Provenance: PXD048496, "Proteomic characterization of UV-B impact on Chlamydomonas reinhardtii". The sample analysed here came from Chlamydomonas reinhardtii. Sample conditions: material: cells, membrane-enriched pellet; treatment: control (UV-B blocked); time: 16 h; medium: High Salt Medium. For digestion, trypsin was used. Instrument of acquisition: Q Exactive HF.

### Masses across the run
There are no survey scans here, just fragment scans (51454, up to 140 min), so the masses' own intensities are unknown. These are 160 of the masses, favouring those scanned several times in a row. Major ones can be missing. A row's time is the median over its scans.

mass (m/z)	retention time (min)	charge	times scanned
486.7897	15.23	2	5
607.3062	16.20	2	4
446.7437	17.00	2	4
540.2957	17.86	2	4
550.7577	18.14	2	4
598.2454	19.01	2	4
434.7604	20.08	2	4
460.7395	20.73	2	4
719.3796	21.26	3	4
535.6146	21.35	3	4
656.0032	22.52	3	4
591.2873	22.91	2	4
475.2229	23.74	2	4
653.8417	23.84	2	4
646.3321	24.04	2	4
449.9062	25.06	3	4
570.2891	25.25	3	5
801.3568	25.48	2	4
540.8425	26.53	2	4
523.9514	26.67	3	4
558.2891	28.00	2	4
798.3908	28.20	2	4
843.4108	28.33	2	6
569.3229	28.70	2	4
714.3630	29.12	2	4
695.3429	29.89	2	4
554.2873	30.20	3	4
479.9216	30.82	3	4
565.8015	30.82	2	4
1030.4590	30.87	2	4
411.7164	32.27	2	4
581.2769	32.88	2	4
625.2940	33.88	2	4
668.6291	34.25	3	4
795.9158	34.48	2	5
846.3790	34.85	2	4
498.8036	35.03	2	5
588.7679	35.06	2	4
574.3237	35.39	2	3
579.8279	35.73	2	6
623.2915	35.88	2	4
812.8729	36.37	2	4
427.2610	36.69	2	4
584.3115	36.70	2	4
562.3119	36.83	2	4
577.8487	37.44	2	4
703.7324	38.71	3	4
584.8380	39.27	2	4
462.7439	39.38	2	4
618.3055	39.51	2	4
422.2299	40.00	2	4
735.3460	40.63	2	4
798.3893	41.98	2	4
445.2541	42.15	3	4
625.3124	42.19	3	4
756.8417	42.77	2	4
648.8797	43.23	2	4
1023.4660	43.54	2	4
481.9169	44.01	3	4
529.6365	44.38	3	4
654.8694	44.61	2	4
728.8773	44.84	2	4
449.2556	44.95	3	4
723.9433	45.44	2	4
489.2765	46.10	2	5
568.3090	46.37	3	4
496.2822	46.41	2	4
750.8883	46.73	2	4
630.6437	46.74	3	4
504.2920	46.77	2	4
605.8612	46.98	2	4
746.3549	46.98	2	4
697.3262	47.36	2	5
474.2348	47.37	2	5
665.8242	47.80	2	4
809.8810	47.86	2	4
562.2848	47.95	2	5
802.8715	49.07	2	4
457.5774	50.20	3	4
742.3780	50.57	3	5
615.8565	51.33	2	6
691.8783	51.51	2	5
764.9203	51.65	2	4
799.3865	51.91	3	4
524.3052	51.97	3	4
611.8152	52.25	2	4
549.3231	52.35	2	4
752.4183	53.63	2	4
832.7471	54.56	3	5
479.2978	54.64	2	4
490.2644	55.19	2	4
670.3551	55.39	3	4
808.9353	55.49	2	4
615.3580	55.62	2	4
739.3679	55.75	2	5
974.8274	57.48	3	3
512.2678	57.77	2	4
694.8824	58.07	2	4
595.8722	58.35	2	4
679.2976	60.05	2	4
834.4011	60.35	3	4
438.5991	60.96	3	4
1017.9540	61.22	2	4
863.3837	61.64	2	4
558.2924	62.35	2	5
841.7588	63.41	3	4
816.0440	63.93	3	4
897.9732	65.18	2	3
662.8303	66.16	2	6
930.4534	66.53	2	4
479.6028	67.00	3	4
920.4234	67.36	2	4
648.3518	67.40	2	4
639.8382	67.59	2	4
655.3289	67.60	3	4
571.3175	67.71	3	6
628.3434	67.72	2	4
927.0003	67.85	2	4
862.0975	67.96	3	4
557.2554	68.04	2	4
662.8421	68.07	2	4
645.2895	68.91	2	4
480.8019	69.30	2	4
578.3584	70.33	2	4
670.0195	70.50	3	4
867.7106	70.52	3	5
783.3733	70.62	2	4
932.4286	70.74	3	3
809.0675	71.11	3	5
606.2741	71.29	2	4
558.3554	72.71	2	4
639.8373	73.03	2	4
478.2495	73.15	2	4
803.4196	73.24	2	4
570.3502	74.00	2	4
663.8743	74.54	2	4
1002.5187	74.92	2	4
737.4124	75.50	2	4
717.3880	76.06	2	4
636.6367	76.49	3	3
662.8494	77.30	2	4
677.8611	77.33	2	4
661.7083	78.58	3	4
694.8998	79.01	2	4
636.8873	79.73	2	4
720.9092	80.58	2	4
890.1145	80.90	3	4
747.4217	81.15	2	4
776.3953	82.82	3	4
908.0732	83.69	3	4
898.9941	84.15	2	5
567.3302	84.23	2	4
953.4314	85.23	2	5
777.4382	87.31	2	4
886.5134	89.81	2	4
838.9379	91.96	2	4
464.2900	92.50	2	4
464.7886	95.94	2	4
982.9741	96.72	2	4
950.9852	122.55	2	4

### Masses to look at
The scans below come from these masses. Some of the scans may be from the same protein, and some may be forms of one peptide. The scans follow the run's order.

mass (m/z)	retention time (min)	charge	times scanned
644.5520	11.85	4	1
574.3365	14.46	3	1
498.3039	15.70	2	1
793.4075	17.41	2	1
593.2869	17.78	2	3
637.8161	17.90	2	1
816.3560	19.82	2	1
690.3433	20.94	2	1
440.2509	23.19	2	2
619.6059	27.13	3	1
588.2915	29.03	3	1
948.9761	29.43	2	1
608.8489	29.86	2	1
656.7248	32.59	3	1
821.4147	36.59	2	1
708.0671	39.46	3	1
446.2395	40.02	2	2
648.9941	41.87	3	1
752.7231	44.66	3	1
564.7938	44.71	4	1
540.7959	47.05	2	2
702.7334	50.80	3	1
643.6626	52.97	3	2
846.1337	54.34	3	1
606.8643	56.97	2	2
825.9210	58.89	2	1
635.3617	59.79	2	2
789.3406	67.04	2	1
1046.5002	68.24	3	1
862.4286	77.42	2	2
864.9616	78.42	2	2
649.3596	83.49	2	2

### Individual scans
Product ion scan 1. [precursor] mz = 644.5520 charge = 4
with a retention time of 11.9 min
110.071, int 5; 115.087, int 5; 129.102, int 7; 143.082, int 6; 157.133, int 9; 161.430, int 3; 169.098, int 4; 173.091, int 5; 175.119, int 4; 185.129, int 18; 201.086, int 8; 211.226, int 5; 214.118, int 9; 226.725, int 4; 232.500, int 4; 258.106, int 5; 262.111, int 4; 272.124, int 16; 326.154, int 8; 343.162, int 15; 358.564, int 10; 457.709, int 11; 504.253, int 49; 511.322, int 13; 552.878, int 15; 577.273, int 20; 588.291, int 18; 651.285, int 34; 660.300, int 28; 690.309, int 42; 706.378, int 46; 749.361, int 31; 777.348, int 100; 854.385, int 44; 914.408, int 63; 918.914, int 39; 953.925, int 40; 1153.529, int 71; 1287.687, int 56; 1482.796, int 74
Fragment assignments: y9 = 777.348; y13 = 1153.529; y10 = 914.408; y6 = 504.253; y22^2 = 953.925; y13^2 = 577.273; b2 = 185.129; int AAE = 272.124; int AAAE = 343.162; y10^2 = 457.709; int AAA = 214.118; a2 = 157.133; int AE = 201.086; int AA = 143.082; int AEG = 258.106; int AA-28 = 115.087; immonium H = 110.071; int AE-28 = 173.091; int AP = 169.098; y1 = 175.119
Potential peptides: {"LAAAEAAAAEGGSHSGAPAAHSADGGAGSR": "fairly confident"}

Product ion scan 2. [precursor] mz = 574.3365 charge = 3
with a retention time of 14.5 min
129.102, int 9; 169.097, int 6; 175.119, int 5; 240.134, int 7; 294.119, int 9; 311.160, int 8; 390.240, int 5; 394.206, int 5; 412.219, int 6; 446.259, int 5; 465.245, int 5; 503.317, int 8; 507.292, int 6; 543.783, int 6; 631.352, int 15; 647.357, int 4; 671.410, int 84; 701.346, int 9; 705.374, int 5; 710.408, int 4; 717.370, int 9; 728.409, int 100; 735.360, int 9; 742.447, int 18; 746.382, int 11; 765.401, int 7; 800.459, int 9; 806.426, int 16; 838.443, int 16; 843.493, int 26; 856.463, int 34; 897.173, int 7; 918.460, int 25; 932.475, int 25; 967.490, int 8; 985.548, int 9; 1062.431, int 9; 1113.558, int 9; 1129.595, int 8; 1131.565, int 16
Fragment assignments: y7 = 671.410; y9 = 843.493; y8 = 742.447; y1-18 = 129.102; y5 = 503.317; b3 = 240.134; int PAAAT = 412.219; b2 = 169.097
Potential peptides: {"PAATKPVAAATAPAAATLK": "fairly confident"}

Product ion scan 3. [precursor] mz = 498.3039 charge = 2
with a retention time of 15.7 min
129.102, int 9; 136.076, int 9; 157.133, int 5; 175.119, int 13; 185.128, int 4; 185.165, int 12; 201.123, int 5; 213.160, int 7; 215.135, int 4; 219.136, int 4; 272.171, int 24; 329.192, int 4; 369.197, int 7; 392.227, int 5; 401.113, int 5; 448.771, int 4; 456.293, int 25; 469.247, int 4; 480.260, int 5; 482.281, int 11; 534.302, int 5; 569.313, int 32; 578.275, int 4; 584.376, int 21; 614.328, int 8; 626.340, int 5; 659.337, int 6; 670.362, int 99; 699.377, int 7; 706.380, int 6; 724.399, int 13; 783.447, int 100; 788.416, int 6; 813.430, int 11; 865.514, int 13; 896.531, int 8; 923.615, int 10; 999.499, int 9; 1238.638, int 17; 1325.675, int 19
Fragment assignments: y7 = 783.447; y6 = 670.362; y5 = 569.313; y1 = 175.119; a2 = 185.165; y4 = 482.281; y8 = 896.531; b2 = 213.160; y7^2 = 392.227; y8^2 = 448.771
Potential peptides: {"VLLTSHLGR": "confident"}

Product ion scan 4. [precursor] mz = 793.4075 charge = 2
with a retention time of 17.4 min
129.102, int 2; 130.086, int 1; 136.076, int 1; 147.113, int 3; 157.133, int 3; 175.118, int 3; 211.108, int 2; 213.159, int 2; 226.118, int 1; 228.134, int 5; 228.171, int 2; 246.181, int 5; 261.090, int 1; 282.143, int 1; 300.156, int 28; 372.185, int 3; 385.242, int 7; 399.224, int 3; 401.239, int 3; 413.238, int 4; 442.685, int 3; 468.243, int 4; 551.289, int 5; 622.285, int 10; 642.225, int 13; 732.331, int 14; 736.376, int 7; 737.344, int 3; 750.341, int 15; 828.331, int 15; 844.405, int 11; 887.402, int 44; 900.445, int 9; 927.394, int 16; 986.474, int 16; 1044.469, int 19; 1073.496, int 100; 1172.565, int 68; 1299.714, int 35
Fragment assignments: y9 = 1073.496; y10 = 1172.565; y7 = 887.402; b3 = 300.156; y8 = 986.474; y6 = 750.341; y6-18 = 732.331; y5 = 622.285; a4 = 385.242; y13^2 = 736.376; y2 = 246.181; b4 = 413.238; y1 = 147.113; int ADIV = 399.224; a2 = 157.133; y1-18 = 129.102; int IV = 213.159; y2-18 = 228.171; b3-18 = 282.143; y1-17 = 130.086
Potential peptides: {"LADIVSVHQC[Carbamidomethyl]TDVK via the M+1 peak": "confident"}

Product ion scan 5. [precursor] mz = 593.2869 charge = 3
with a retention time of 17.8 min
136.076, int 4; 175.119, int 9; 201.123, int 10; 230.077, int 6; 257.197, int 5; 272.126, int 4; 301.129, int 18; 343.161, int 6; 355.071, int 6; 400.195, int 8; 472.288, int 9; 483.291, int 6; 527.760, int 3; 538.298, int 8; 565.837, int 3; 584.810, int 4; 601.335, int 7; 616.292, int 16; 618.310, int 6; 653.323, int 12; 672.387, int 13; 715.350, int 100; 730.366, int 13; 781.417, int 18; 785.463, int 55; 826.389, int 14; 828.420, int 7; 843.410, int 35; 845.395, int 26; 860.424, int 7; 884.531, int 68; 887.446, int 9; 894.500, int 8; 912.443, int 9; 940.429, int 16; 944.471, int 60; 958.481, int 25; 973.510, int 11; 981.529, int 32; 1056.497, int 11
Fragment assignments: none
Potential peptides: unidentified

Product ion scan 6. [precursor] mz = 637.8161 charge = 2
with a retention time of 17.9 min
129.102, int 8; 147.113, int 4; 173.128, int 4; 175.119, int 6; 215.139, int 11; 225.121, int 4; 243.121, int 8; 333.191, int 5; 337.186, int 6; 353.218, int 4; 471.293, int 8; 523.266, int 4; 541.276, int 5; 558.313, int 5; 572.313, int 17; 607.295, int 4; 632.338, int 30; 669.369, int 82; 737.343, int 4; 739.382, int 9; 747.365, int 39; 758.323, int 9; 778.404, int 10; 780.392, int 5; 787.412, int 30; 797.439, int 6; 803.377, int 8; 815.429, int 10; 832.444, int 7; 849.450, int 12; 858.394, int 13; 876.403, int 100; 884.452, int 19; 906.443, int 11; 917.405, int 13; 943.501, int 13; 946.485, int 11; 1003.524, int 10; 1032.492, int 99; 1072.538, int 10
Fragment assignments: y7 = 876.403; y9 = 1032.492; y6 = 747.365; y5 = 632.338; y7-18 = 858.394; a2 = 215.139; y1 = 175.119; b2-18 = 225.121
Potential peptides: {"ELGVEDSEQLR": "confident"}

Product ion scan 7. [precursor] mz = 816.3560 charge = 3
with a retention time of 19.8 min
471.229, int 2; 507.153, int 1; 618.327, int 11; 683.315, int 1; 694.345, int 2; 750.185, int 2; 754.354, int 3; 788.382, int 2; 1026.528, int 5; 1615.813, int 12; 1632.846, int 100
Fragment assignments: y5 = 618.327; y9 = 1026.528; b7 = 754.354; b4 = 471.229; b6 = 683.315
Potential peptides: {"RAENPDAM[Oxidation]M[Oxidation]EDEPDPVPC[Carbamidomethyl]ITK": "fairly confident"}

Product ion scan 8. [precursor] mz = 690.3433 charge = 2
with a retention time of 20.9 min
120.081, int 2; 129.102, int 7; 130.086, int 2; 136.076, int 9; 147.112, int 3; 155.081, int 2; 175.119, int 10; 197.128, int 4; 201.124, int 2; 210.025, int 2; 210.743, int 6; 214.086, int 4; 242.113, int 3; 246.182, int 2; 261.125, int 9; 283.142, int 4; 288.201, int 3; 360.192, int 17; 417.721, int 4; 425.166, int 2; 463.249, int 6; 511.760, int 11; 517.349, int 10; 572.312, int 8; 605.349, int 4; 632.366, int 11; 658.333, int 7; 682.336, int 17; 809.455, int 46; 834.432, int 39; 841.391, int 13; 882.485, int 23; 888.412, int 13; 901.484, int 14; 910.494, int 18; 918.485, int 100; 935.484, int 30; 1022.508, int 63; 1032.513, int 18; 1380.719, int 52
Fragment assignments: y9 = 1022.508; y7 = 834.432; y8 = 935.484; y9^2 = 511.760; y5 = 632.366; y4 = 517.349; y1 = 175.119; y7^2 = 417.721; y2 = 288.201; immonium F = 120.081
Potential peptides: {"[Gln->pyro-Glu]-QFVSTSDDKTIR": "confident"}

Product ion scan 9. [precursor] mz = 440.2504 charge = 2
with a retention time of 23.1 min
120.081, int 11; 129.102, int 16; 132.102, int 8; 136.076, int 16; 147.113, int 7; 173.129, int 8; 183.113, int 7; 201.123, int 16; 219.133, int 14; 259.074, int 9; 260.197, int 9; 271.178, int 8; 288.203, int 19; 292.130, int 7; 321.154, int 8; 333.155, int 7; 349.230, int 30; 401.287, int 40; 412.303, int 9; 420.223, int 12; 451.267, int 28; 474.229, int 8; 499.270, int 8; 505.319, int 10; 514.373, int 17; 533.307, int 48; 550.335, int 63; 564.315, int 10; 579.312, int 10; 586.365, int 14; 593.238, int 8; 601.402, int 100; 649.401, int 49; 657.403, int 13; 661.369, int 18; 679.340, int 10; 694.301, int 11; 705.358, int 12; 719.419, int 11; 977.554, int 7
Fragment assignments: b5 = 533.307; b6 = 661.369; y2-18 = 201.123; immonium Y = 136.076; y2 = 219.133; b4 = 420.223; y1 = 132.102
Potential peptides: {"KYAGLQSL": "confident"}

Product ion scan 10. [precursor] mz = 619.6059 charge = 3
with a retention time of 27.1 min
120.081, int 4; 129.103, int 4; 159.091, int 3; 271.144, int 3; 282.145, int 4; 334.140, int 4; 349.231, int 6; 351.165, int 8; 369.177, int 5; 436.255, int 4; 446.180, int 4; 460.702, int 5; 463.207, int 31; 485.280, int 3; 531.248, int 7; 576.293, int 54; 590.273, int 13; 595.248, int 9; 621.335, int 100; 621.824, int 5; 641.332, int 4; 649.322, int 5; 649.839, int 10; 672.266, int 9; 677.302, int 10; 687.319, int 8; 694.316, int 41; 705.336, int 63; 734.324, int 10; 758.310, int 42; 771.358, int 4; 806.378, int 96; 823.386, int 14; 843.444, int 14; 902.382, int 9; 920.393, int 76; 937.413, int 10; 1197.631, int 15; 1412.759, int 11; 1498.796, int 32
Fragment assignments: y6 = 806.378; b9 = 920.393; y5 = 705.336; y4 = 576.293; y3 = 463.207; b5 = 590.273; y7 = 937.413; b6 = 677.302; b7 = 734.324; b9-18 = 902.382; y5-18 = 687.319; b9^2 = 460.702; immonium F = 120.081; y3-17 = 446.180
Potential peptides: {"FTHGFSGADMTEIC[Carbamidomethyl]QR": "confident"}

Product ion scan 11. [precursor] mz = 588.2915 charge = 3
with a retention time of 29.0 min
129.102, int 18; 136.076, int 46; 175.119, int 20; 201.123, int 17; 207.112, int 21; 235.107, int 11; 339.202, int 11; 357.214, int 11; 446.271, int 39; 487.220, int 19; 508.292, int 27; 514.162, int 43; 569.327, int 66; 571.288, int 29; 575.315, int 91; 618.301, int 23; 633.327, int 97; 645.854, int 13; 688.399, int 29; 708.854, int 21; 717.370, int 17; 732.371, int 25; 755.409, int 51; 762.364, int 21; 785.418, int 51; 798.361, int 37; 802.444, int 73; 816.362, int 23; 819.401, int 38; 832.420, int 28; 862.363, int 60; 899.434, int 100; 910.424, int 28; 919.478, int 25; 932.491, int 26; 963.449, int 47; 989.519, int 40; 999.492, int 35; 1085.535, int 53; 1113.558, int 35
Fragment assignments: y5 = 575.315; y7 = 802.444; b7 = 862.363; y7-17 = 785.418; y4 = 446.271; b7-64 = 798.361; y6 = 688.399; y1 = 175.119; int KLD = 357.214
Potential peptides: {"NM[Oxidation]KLDEDVNLEAISR": "confident"}

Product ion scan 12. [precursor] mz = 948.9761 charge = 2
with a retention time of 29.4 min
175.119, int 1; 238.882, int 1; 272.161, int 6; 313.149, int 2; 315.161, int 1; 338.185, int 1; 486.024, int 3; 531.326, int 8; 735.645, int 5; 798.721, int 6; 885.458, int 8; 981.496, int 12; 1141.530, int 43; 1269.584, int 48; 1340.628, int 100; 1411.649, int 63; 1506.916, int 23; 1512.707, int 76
Fragment assignments: y11 = 1340.628; y13 = 1512.707; y12 = 1411.649; y10 = 1269.584; y9 = 1141.530; y8 = 981.496; y4 = 531.326; b3 = 272.161; y1 = 175.119
Potential peptides: {"SAILTAAQC[Carbamidomethyl]ATYDEVKR": "confident"}

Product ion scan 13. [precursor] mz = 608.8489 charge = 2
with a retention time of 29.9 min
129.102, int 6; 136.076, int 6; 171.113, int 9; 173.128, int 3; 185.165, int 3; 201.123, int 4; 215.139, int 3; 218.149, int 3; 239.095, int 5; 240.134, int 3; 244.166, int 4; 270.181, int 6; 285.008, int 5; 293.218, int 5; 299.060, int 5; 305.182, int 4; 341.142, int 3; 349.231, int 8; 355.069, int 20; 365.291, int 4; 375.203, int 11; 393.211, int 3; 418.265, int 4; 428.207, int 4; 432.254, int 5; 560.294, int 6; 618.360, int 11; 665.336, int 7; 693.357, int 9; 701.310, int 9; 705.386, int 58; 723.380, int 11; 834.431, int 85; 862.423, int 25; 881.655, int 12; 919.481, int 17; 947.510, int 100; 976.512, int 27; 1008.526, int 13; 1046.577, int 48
Fragment assignments: y9 = 947.510; y8 = 834.431; y7 = 705.386; y10 = 1046.577; y6 = 618.360; b2 = 171.113; b3 = 270.181; y4 = 432.254
Potential peptides: {"VAVLESSVSGLR": "confident"}

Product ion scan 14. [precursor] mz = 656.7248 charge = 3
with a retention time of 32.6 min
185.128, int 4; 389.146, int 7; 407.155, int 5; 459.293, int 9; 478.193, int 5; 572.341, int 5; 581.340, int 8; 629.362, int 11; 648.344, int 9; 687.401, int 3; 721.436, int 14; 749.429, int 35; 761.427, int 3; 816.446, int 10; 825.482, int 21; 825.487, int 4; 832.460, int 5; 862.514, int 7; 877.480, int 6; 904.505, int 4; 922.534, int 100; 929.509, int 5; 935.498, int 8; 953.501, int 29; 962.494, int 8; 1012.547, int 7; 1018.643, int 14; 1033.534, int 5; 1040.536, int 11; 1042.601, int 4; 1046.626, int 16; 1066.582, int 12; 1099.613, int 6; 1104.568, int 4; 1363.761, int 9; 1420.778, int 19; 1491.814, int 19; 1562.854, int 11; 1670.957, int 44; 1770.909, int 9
Fragment assignments: none
Potential peptides: no confident match

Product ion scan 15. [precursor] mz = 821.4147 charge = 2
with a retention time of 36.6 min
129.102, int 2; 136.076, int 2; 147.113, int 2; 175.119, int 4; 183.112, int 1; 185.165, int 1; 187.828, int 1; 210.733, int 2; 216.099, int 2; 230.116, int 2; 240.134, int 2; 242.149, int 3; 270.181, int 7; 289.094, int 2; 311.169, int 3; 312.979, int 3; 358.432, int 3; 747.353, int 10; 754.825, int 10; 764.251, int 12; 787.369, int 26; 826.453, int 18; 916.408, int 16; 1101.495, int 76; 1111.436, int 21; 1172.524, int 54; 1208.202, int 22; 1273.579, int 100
Fragment assignments: y12 = 1273.579; y10 = 1101.495; y11 = 1172.524; y7 = 787.369; y8 = 916.408; b3 = 270.181; y1 = 175.119; a2 = 129.102; immonium Y = 136.076; int GAS = 216.099
Potential peptides: {"GVLVTAGQEGASYSFR": "fairly confident"}

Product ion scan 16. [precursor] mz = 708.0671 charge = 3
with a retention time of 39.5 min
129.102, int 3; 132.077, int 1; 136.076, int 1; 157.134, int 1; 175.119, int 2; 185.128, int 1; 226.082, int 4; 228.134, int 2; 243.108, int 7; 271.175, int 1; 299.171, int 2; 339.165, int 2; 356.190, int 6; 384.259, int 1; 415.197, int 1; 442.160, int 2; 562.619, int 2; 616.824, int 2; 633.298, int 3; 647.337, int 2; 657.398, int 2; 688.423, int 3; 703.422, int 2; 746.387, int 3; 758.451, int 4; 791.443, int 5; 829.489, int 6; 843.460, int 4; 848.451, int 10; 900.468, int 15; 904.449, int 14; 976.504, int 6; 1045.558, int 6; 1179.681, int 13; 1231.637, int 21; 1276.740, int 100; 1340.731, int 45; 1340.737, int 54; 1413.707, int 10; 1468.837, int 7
Fragment assignments: y13-64 = 1276.740; y13 = 1340.737; y12-64 = 1179.681; y14 = 1468.837; b2 = 243.108; b3 = 356.190; y8 = 829.489; y7 = 758.451; b2-17 = 226.082; y6 = 657.398; y1 = 175.119; int AGV = 228.134; b3-17 = 339.165; int AAGV = 299.171
Potential peptides: {"NQLAAGVKPPGM[Oxidation]IATGINVVR": "fairly confident"}

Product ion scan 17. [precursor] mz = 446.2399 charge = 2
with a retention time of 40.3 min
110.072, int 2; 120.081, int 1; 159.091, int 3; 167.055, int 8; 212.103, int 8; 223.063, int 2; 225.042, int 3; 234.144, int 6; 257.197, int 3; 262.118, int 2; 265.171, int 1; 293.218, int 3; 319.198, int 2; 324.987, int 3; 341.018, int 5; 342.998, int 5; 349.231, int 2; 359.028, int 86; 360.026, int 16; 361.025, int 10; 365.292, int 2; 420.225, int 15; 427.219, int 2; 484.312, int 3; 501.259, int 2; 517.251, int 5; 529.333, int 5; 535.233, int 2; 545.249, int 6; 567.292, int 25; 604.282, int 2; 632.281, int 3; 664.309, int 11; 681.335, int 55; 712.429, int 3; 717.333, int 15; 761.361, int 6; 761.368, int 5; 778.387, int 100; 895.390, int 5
Fragment assignments: y6 = 778.387; y5 = 681.335; y4 = 567.292; y3 = 420.225; y5-17 = 664.309; int PN = 212.103; y2 = 234.144; y6-17 = 761.361; int PNFW = 545.249; int PNFWS = 632.281; immonium W = 159.091; int NFWS = 535.233; int NF = 262.118; immonium F = 120.081
Potential peptides: {"IPNFWSK": "confident"}

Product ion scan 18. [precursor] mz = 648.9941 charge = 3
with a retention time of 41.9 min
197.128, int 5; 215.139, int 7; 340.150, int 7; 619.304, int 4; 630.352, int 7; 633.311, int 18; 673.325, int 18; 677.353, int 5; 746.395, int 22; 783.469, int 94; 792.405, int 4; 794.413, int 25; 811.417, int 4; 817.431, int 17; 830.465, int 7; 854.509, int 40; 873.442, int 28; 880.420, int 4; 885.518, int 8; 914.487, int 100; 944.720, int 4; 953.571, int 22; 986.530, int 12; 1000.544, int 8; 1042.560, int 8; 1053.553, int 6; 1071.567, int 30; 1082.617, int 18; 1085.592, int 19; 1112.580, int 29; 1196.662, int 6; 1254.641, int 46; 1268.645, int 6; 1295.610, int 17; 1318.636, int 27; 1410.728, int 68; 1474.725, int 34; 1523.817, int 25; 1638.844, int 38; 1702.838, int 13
Fragment assignments: y13-64 = 1410.728; y11-64 = 1254.641; y15-64 = 1638.844; y13 = 1474.725; y11 = 1318.636; y14^2 = 794.413; y14-64 = 1523.817; b12-17^2 = 633.311; y15 = 1702.838; y9-64 = 1042.560; a2 = 215.139; b3-18 = 340.150
Potential peptides: {"EIDIGVPDETGRLEVM[Oxidation]R": "fairly confident"}

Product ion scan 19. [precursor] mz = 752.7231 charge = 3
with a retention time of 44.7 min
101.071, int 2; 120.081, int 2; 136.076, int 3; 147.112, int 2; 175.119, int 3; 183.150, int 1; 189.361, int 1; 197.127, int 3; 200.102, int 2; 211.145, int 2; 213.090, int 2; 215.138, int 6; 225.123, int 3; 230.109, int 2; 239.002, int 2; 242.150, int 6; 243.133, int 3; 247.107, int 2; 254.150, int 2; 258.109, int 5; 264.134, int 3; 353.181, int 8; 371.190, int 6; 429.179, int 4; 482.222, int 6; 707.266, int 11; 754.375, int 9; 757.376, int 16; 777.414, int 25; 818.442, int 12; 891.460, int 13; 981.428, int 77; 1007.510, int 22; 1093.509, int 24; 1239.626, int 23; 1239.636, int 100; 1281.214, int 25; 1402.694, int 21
Fragment assignments: y10 = 1239.636; y6 = 777.414; y16^2 = 1007.510; y11 = 1402.694; y12-17^2 = 757.376; b3-18 = 353.181; b3 = 371.190; int LQ = 242.150; b4-18 = 482.222; a2 = 215.138; int QE = 258.109; b2-18 = 225.123; immonium Y = 136.076; int PV = 197.127; b2 = 243.133; y1 = 147.112; immonium Q = 101.071; immonium F = 120.081
Potential peptides: {"ELQELIQYPVEHPEKFEK": "fairly confident"}

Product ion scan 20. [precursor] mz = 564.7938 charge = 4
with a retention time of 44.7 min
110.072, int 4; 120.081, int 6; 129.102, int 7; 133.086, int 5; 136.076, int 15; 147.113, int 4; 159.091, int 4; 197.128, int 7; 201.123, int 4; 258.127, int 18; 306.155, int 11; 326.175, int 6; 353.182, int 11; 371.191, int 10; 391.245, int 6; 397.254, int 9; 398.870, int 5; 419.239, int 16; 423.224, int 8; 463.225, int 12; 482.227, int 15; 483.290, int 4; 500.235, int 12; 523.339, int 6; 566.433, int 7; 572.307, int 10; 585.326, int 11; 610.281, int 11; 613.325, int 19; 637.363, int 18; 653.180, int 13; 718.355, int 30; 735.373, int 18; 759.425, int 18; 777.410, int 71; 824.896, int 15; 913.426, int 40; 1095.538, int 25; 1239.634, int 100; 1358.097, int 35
Same neutral mass as scan 19, in a different charge state and at about the same time. Recurring here: that scan's b3, y1, y6 and y10.
Fragment assignments: y10 = 1239.634; y6 = 777.410; b5 = 613.325; immonium Y = 136.076; b4-18 = 482.227; b4 = 500.235; b3-18 = 353.182; a5 = 585.326; b3 = 371.191; y3 = 423.224; y1-18 = 129.102; int PV = 197.128; immonium F = 120.081; immonium H = 110.072; y1 = 147.113
Potential peptides: {"ELQELIQYPVEHPEKFEK": "fairly confident"}

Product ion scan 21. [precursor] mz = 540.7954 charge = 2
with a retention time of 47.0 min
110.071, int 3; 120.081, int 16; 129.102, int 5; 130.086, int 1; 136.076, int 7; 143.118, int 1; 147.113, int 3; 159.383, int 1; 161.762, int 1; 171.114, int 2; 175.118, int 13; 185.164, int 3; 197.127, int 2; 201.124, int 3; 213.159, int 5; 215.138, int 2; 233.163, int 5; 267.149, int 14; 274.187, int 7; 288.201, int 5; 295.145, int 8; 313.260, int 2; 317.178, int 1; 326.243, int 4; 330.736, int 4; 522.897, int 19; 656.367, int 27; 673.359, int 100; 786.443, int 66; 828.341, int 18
Fragment assignments: y7 = 673.359; y8 = 786.443; immonium F = 120.081; a2 = 267.149; y1 = 175.118; b2 = 295.145; y2 = 288.201; int SL = 201.124
Potential peptides: {"FFLGGPSSLR": "fairly confident"}

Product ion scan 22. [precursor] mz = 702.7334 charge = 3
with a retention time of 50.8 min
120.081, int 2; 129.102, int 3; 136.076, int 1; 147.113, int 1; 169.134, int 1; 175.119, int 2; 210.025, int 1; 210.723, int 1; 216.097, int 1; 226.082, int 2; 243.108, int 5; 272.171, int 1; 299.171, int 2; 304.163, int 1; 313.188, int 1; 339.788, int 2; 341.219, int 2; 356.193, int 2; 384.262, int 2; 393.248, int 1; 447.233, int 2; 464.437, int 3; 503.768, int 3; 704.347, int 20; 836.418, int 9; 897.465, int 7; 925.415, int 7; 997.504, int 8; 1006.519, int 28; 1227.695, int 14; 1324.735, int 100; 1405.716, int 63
Compared with scan 16, the neutral mass is about 16.00 Da lighter. Recurring here: that scan's b2, b3 and y1. Moved by the same mass: that scan's y13 to 1324.735.
Fragment assignments: y13 = 1324.735; y12 = 1227.695; b2 = 243.108; y1 = 175.119; b3 = 356.193; int AAGV = 299.171; b2-17 = 226.082; int QLA = 313.188
Potential peptides: {"NQLAAGVKPPGMIATGINVVR": "fairly confident"}

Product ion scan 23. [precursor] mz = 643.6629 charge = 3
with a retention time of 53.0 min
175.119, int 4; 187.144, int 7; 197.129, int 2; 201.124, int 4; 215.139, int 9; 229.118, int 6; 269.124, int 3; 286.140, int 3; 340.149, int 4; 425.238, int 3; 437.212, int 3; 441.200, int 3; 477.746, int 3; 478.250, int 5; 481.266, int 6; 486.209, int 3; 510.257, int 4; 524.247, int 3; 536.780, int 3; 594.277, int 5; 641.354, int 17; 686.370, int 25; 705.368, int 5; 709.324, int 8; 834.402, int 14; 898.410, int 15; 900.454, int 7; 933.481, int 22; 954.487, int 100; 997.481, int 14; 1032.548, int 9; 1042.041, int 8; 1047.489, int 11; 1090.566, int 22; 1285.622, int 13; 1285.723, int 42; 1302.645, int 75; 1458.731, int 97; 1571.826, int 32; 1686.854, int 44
Relative to scan 18, the neutral mass is about 15.99 Da lighter. Shifted by that mass: scan 18's y11 to 1302.645, y13 to 1458.731, y15 to 1686.854.
Fragment assignments: y13 = 1458.731; y11 = 1302.645; y15 = 1686.854; y14 = 1571.826; y9 = 1090.566; y11-17 = 1285.622; a2 = 215.139; y16^2 = 900.454; int ID = 229.118; y8^2 = 481.266; int ID-28 = 201.124; y1 = 175.119; b5-18 = 510.257; b3-18 = 340.149; int DIG = 286.140; int VPDE = 441.200; y9-18^2 = 536.780; int VP = 197.129
Potential peptides: {"EIDIGVPDETGRLEVMR": "confident"}

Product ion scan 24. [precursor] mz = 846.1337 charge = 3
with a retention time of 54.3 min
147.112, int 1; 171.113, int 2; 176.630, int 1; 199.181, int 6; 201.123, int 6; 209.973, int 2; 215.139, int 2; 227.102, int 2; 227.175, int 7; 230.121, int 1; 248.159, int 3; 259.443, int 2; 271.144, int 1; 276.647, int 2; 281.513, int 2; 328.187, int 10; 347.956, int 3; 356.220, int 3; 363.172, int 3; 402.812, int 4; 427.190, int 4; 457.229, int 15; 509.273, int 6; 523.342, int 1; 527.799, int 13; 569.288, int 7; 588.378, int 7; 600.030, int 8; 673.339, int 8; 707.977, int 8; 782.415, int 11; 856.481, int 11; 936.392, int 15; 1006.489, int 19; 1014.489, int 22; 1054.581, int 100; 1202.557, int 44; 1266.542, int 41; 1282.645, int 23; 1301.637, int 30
Fragment assignments: y10 = 1054.581; y10^2 = 527.799; y8 = 856.481; y5 = 588.378; b2 = 227.175; a2 = 199.181; y2 = 248.159; int LLE = 356.220; y1 = 147.112
Potential peptides: {"LLLESSGLKPEDVTPTGPNNIITK": "fairly confident"}

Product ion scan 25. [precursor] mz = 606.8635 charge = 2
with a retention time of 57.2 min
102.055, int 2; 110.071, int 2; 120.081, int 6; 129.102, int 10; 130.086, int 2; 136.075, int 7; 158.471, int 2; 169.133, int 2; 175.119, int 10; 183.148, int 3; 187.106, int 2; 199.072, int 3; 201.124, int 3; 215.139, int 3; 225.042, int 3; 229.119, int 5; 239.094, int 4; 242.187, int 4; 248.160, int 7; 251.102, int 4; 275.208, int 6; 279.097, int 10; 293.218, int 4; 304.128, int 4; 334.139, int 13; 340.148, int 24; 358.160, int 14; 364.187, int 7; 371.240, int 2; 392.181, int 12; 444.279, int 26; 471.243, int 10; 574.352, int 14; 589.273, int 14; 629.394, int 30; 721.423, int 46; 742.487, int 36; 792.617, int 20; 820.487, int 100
Fragment assignments: y7 = 742.487; y6 = 629.394; y4 = 444.279; b3-18 = 340.148; b3 = 358.160; y1-18 = 129.102; b4 = 471.243; y2 = 248.160; b2 = 229.119; a2 = 201.124; y1-17 = 130.086; immonium E = 102.055
Potential peptides: {"[Formyl]-LSELLGKPVTK": "fairly confident"}

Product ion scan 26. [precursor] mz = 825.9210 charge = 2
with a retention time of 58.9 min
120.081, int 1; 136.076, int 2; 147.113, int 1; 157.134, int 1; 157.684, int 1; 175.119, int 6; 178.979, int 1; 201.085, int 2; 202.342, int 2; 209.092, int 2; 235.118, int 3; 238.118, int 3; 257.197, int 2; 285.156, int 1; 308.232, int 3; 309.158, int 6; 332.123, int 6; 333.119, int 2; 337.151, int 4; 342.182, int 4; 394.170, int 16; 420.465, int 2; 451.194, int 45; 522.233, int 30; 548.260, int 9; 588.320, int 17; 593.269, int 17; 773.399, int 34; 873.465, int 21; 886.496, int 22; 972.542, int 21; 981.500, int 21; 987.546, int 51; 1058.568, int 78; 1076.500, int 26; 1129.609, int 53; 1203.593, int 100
Fragment assignments: y11 = 1058.568; y12 = 1129.609; y10 = 987.546; b6 = 451.194; y8 = 773.399; b7 = 522.233; y9 = 886.496; y5 = 588.320; b8 = 593.269; b5 = 394.170; y1 = 175.119; a4 = 309.158; b4 = 337.151; a3 = 238.118; b2 = 209.092
Potential peptides: {"[Gln->pyro-Glu]-QPGAGGAAATLGGAGWAVR": "confident"}

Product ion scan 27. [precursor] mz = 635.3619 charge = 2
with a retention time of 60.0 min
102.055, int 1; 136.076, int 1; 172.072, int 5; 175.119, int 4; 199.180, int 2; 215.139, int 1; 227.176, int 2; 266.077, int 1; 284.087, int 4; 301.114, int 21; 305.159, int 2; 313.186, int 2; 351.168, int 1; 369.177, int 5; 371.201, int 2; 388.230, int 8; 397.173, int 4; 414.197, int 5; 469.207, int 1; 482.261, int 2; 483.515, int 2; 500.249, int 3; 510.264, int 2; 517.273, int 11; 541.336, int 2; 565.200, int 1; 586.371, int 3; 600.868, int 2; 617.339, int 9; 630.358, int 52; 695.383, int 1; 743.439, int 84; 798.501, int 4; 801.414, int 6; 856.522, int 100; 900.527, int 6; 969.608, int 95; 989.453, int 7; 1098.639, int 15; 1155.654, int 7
Fragment assignments: y7 = 856.522; y8 = 969.608; y6 = 743.439; y5 = 630.358; b3 = 301.114; y4 = 517.273; y3 = 388.230; b2 = 172.072; b4 = 414.197; y1 = 175.119; b3-17 = 284.087; b4-17 = 397.173; y4-17 = 500.249; int LL = 227.176; y3-17 = 371.201; int LL-28 = 199.180; immonium E = 102.055
Potential peptides: {"NGELLLLENVR": "confident"}

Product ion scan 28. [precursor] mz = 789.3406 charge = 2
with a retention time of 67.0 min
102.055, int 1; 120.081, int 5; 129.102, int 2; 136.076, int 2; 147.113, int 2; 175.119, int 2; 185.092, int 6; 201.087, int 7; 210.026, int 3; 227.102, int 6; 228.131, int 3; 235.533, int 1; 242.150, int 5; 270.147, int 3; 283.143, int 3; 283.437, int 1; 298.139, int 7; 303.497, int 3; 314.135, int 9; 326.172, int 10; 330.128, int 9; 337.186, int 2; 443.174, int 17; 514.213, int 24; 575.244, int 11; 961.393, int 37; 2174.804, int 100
Fragment assignments: none
Potential peptides: unassigned

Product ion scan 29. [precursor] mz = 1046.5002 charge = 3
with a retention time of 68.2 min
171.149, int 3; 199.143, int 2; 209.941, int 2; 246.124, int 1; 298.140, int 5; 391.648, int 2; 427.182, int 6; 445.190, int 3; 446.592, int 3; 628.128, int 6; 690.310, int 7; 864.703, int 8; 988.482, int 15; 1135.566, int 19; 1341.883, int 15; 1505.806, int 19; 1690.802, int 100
Fragment assignments: y14 = 1690.802; y9 = 1135.566; y8 = 988.482; int PAE = 298.140; int VETD = 445.190; a2 = 171.149; b2 = 199.143
Potential peptides: {"VVETDPAEYC[Carbamidomethyl]IVAPDTEIFC[Carbamidomethyl]EGEPIKR": "tentative"}

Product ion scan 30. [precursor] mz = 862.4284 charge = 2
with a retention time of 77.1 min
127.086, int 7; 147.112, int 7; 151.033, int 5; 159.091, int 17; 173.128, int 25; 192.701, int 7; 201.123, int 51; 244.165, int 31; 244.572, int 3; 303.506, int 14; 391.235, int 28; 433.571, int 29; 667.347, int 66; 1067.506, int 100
Fragment assignments: y9 = 1067.506; y5 = 667.347; b2 = 201.123; y2 = 244.165; y3 = 391.235; a2 = 173.128; immonium W = 159.091; y1 = 147.112
Potential peptides: {"TVVWNGPM[Oxidation]GVFEFPK": "fairly confident"}

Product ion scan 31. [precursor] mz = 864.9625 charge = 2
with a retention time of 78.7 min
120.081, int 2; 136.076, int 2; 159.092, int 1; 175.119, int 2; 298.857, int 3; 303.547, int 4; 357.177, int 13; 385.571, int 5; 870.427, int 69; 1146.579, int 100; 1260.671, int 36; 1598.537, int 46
Fragment assignments: y10 = 1146.579; y8 = 870.427; b3 = 357.177; y1 = 175.119; immonium Y = 136.076
Potential peptides: {"LDQLIYIPLPDEGSR": "fairly confident"}

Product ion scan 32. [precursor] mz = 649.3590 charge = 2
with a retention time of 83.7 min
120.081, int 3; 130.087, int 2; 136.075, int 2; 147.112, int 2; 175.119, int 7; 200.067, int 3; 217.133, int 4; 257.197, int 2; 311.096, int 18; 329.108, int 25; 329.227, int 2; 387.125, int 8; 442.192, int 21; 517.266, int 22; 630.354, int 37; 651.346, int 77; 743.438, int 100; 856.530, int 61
Compared with scan 27, the neutral mass is about 27.99 Da heavier. The peaks in common include that scan's y1, y4, y5, y6 and y7. Moved by the same mass: scan 27's b2 to 200.067, b3 to 329.108, b4 to 442.192.
Fragment assignments: y6 = 743.438; y7 = 856.530; y5 = 630.354; b3 = 329.108; y4 = 517.266; b4 = 442.192; b3-18 = 311.096; y1 = 175.119; b2 = 200.067
Potential peptides: {"[Formyl]-NGELLLLENVR": "leaning"}

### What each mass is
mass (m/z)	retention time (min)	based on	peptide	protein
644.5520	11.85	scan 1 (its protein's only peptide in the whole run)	LAAAEAAAAEGGSHSGAPAAHSADGGAGSR	1-phosphatidylinositol-4-phosphate 5-kinase (A0A2K3DEZ1) (rests on one peptide)
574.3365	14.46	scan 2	PAATKPVAAATAPAAATLK	DLA3p
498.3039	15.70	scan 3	VLLTSHLGR	Phosphoglycerate kinase, chloroplastic (P41758)
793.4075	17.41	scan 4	LADIVSVHQC[Carbamidomethyl]TDVK via the M+1 peak	Uncharacterized protein (A8HW56)
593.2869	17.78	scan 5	no label	-
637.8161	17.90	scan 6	ELGVEDSEQLR	EF-hand domain-containing protein (A0A2K3E5V6)
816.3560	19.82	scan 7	RAENPDAM[Oxidation]M[Oxidation]EDEPDPVPC[Carbamidomethyl]ITK	Uncharacterized protein (A8HW56)
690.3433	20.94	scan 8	[Gln->pyro-Glu]-QFVSTSDDKTIR	Pre-mRNA-processing factor 17 (A0A2K3DUN6)
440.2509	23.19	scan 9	KYAGLQSL	Mitochondrial substrate carrier protein (A8JHJ5)
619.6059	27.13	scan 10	FTHGFSGADMTEIC[Carbamidomethyl]QR	Uncharacterized protein (A8HW56)
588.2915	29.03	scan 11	NM[Oxidation]KLDEDVNLEAISR	Uncharacterized protein (A8HW56)
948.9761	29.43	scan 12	SAILTAAQC[Carbamidomethyl]ATYDEVKR	Mitochondrial substrate carrier protein (A8JHJ5)
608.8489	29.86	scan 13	VAVLESSVSGLR	Uncharacterized protein (A8I0Y9)
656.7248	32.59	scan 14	no label	-
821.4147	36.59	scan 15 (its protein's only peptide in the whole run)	GVLVTAGQEGASYSFR	Carbohydrate kinase PfkB domain-containing protein (A0A2K3CZ34) (rests on one peptide)
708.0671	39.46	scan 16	NQLAAGVKPPGM[Oxidation]IATGINVVR	Mitochondrial substrate carrier protein (A8JHJ5)
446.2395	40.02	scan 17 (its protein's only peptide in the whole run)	IPNFWSK	Uncharacterized protein (A8IU42) (rests on one peptide)
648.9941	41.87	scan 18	EIDIGVPDETGRLEVM[Oxidation]R	Uncharacterized protein (A8HW56)
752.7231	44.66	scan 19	ELQELIQYPVEHPEKFEK	Uncharacterized protein (A8HW56)
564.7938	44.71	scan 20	ELQELIQYPVEHPEKFEK	Uncharacterized protein (A8HW56)
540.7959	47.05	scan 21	FFLGGPSSLR	Bacterial surface antigen (D15) domain-containing protein (A0A2K3DRJ6)
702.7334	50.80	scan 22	NQLAAGVKPPGMIATGINVVR	Mitochondrial substrate carrier protein (A8JHJ5)
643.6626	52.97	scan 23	EIDIGVPDETGRLEVMR	Uncharacterized protein (A8HW56)
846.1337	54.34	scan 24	LLLESSGLKPEDVTPTGPNNIITK	DLA3p
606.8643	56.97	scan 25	[Formyl]-LSELLGKPVTK	Phosphoglycerate kinase, chloroplastic (P41758)
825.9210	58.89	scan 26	[Gln->pyro-Glu]-QPGAGGAAATLGGAGWAVR	Bacterial surface antigen (D15) domain-containing protein (A0A2K3DRJ6)
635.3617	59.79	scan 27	NGELLLLENVR	a variant or close relative of Phosphoglycerate kinase, chloroplastic (P41758)
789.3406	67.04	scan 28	no label	-
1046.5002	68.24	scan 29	VVETDPAEYC[Carbamidomethyl]IVAPDTEIFC[Carbamidomethyl]EGEPIKR (uncertain)	Uncharacterized protein (A8HW56), if the peptide is right
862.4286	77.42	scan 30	TVVWNGPM[Oxidation]GVFEFPK	a variant or close relative of Phosphoglycerate kinase, chloroplastic (P41758)
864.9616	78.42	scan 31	LDQLIYIPLPDEGSR	Uncharacterized protein (A8HW56)
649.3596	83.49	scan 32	[Formyl]-NGELLLLENVR (uncertain)	a variant or close relative of Phosphoglycerate kinase, chloroplastic (P41758), if the peptide is right

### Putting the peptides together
- Scans 2 and 24: 2 peptides of Dihydrolipoamide acetyltransferase component of pyruvate dehydrogenase complex (DLA3p, A8HYH4). These scans cover residues 321-344 and 365-383 of its 643 residues.
- Scans 3, 25, 27 and 30: 4 peptides of Phosphoglycerate kinase, chloroplastic (P41758) or of its close relatives. Scan 32 may belong here too.
- Scans 4, 7, 10, 11, 18, 19, 20, 23 and 31: 7 peptides of Uncharacterized protein (CHLRE_06g269950v5, A8HW56). These scans cover residues 104-117, 373-389, 394-408, 495-512, 646-660, 685-700 and 720-740 of its 817 residues. Scan 29 may belong here too.
- Scans 9, 12, 16 and 22: 3 peptides of Mitochondrial substrate carrier protein (CHLRE_15g641200v5, A8JHJ5). These scans cover residues 66-86, 199-215 and 308-315 of its 315 residues.
- Scans 21 and 26: 2 peptides of Bacterial surface antigen (D15) domain-containing protein (CHLRE_06g308900v5, A0A2K3DRJ6). These scans cover residues 287-305 and 391-400 of its 541 residues.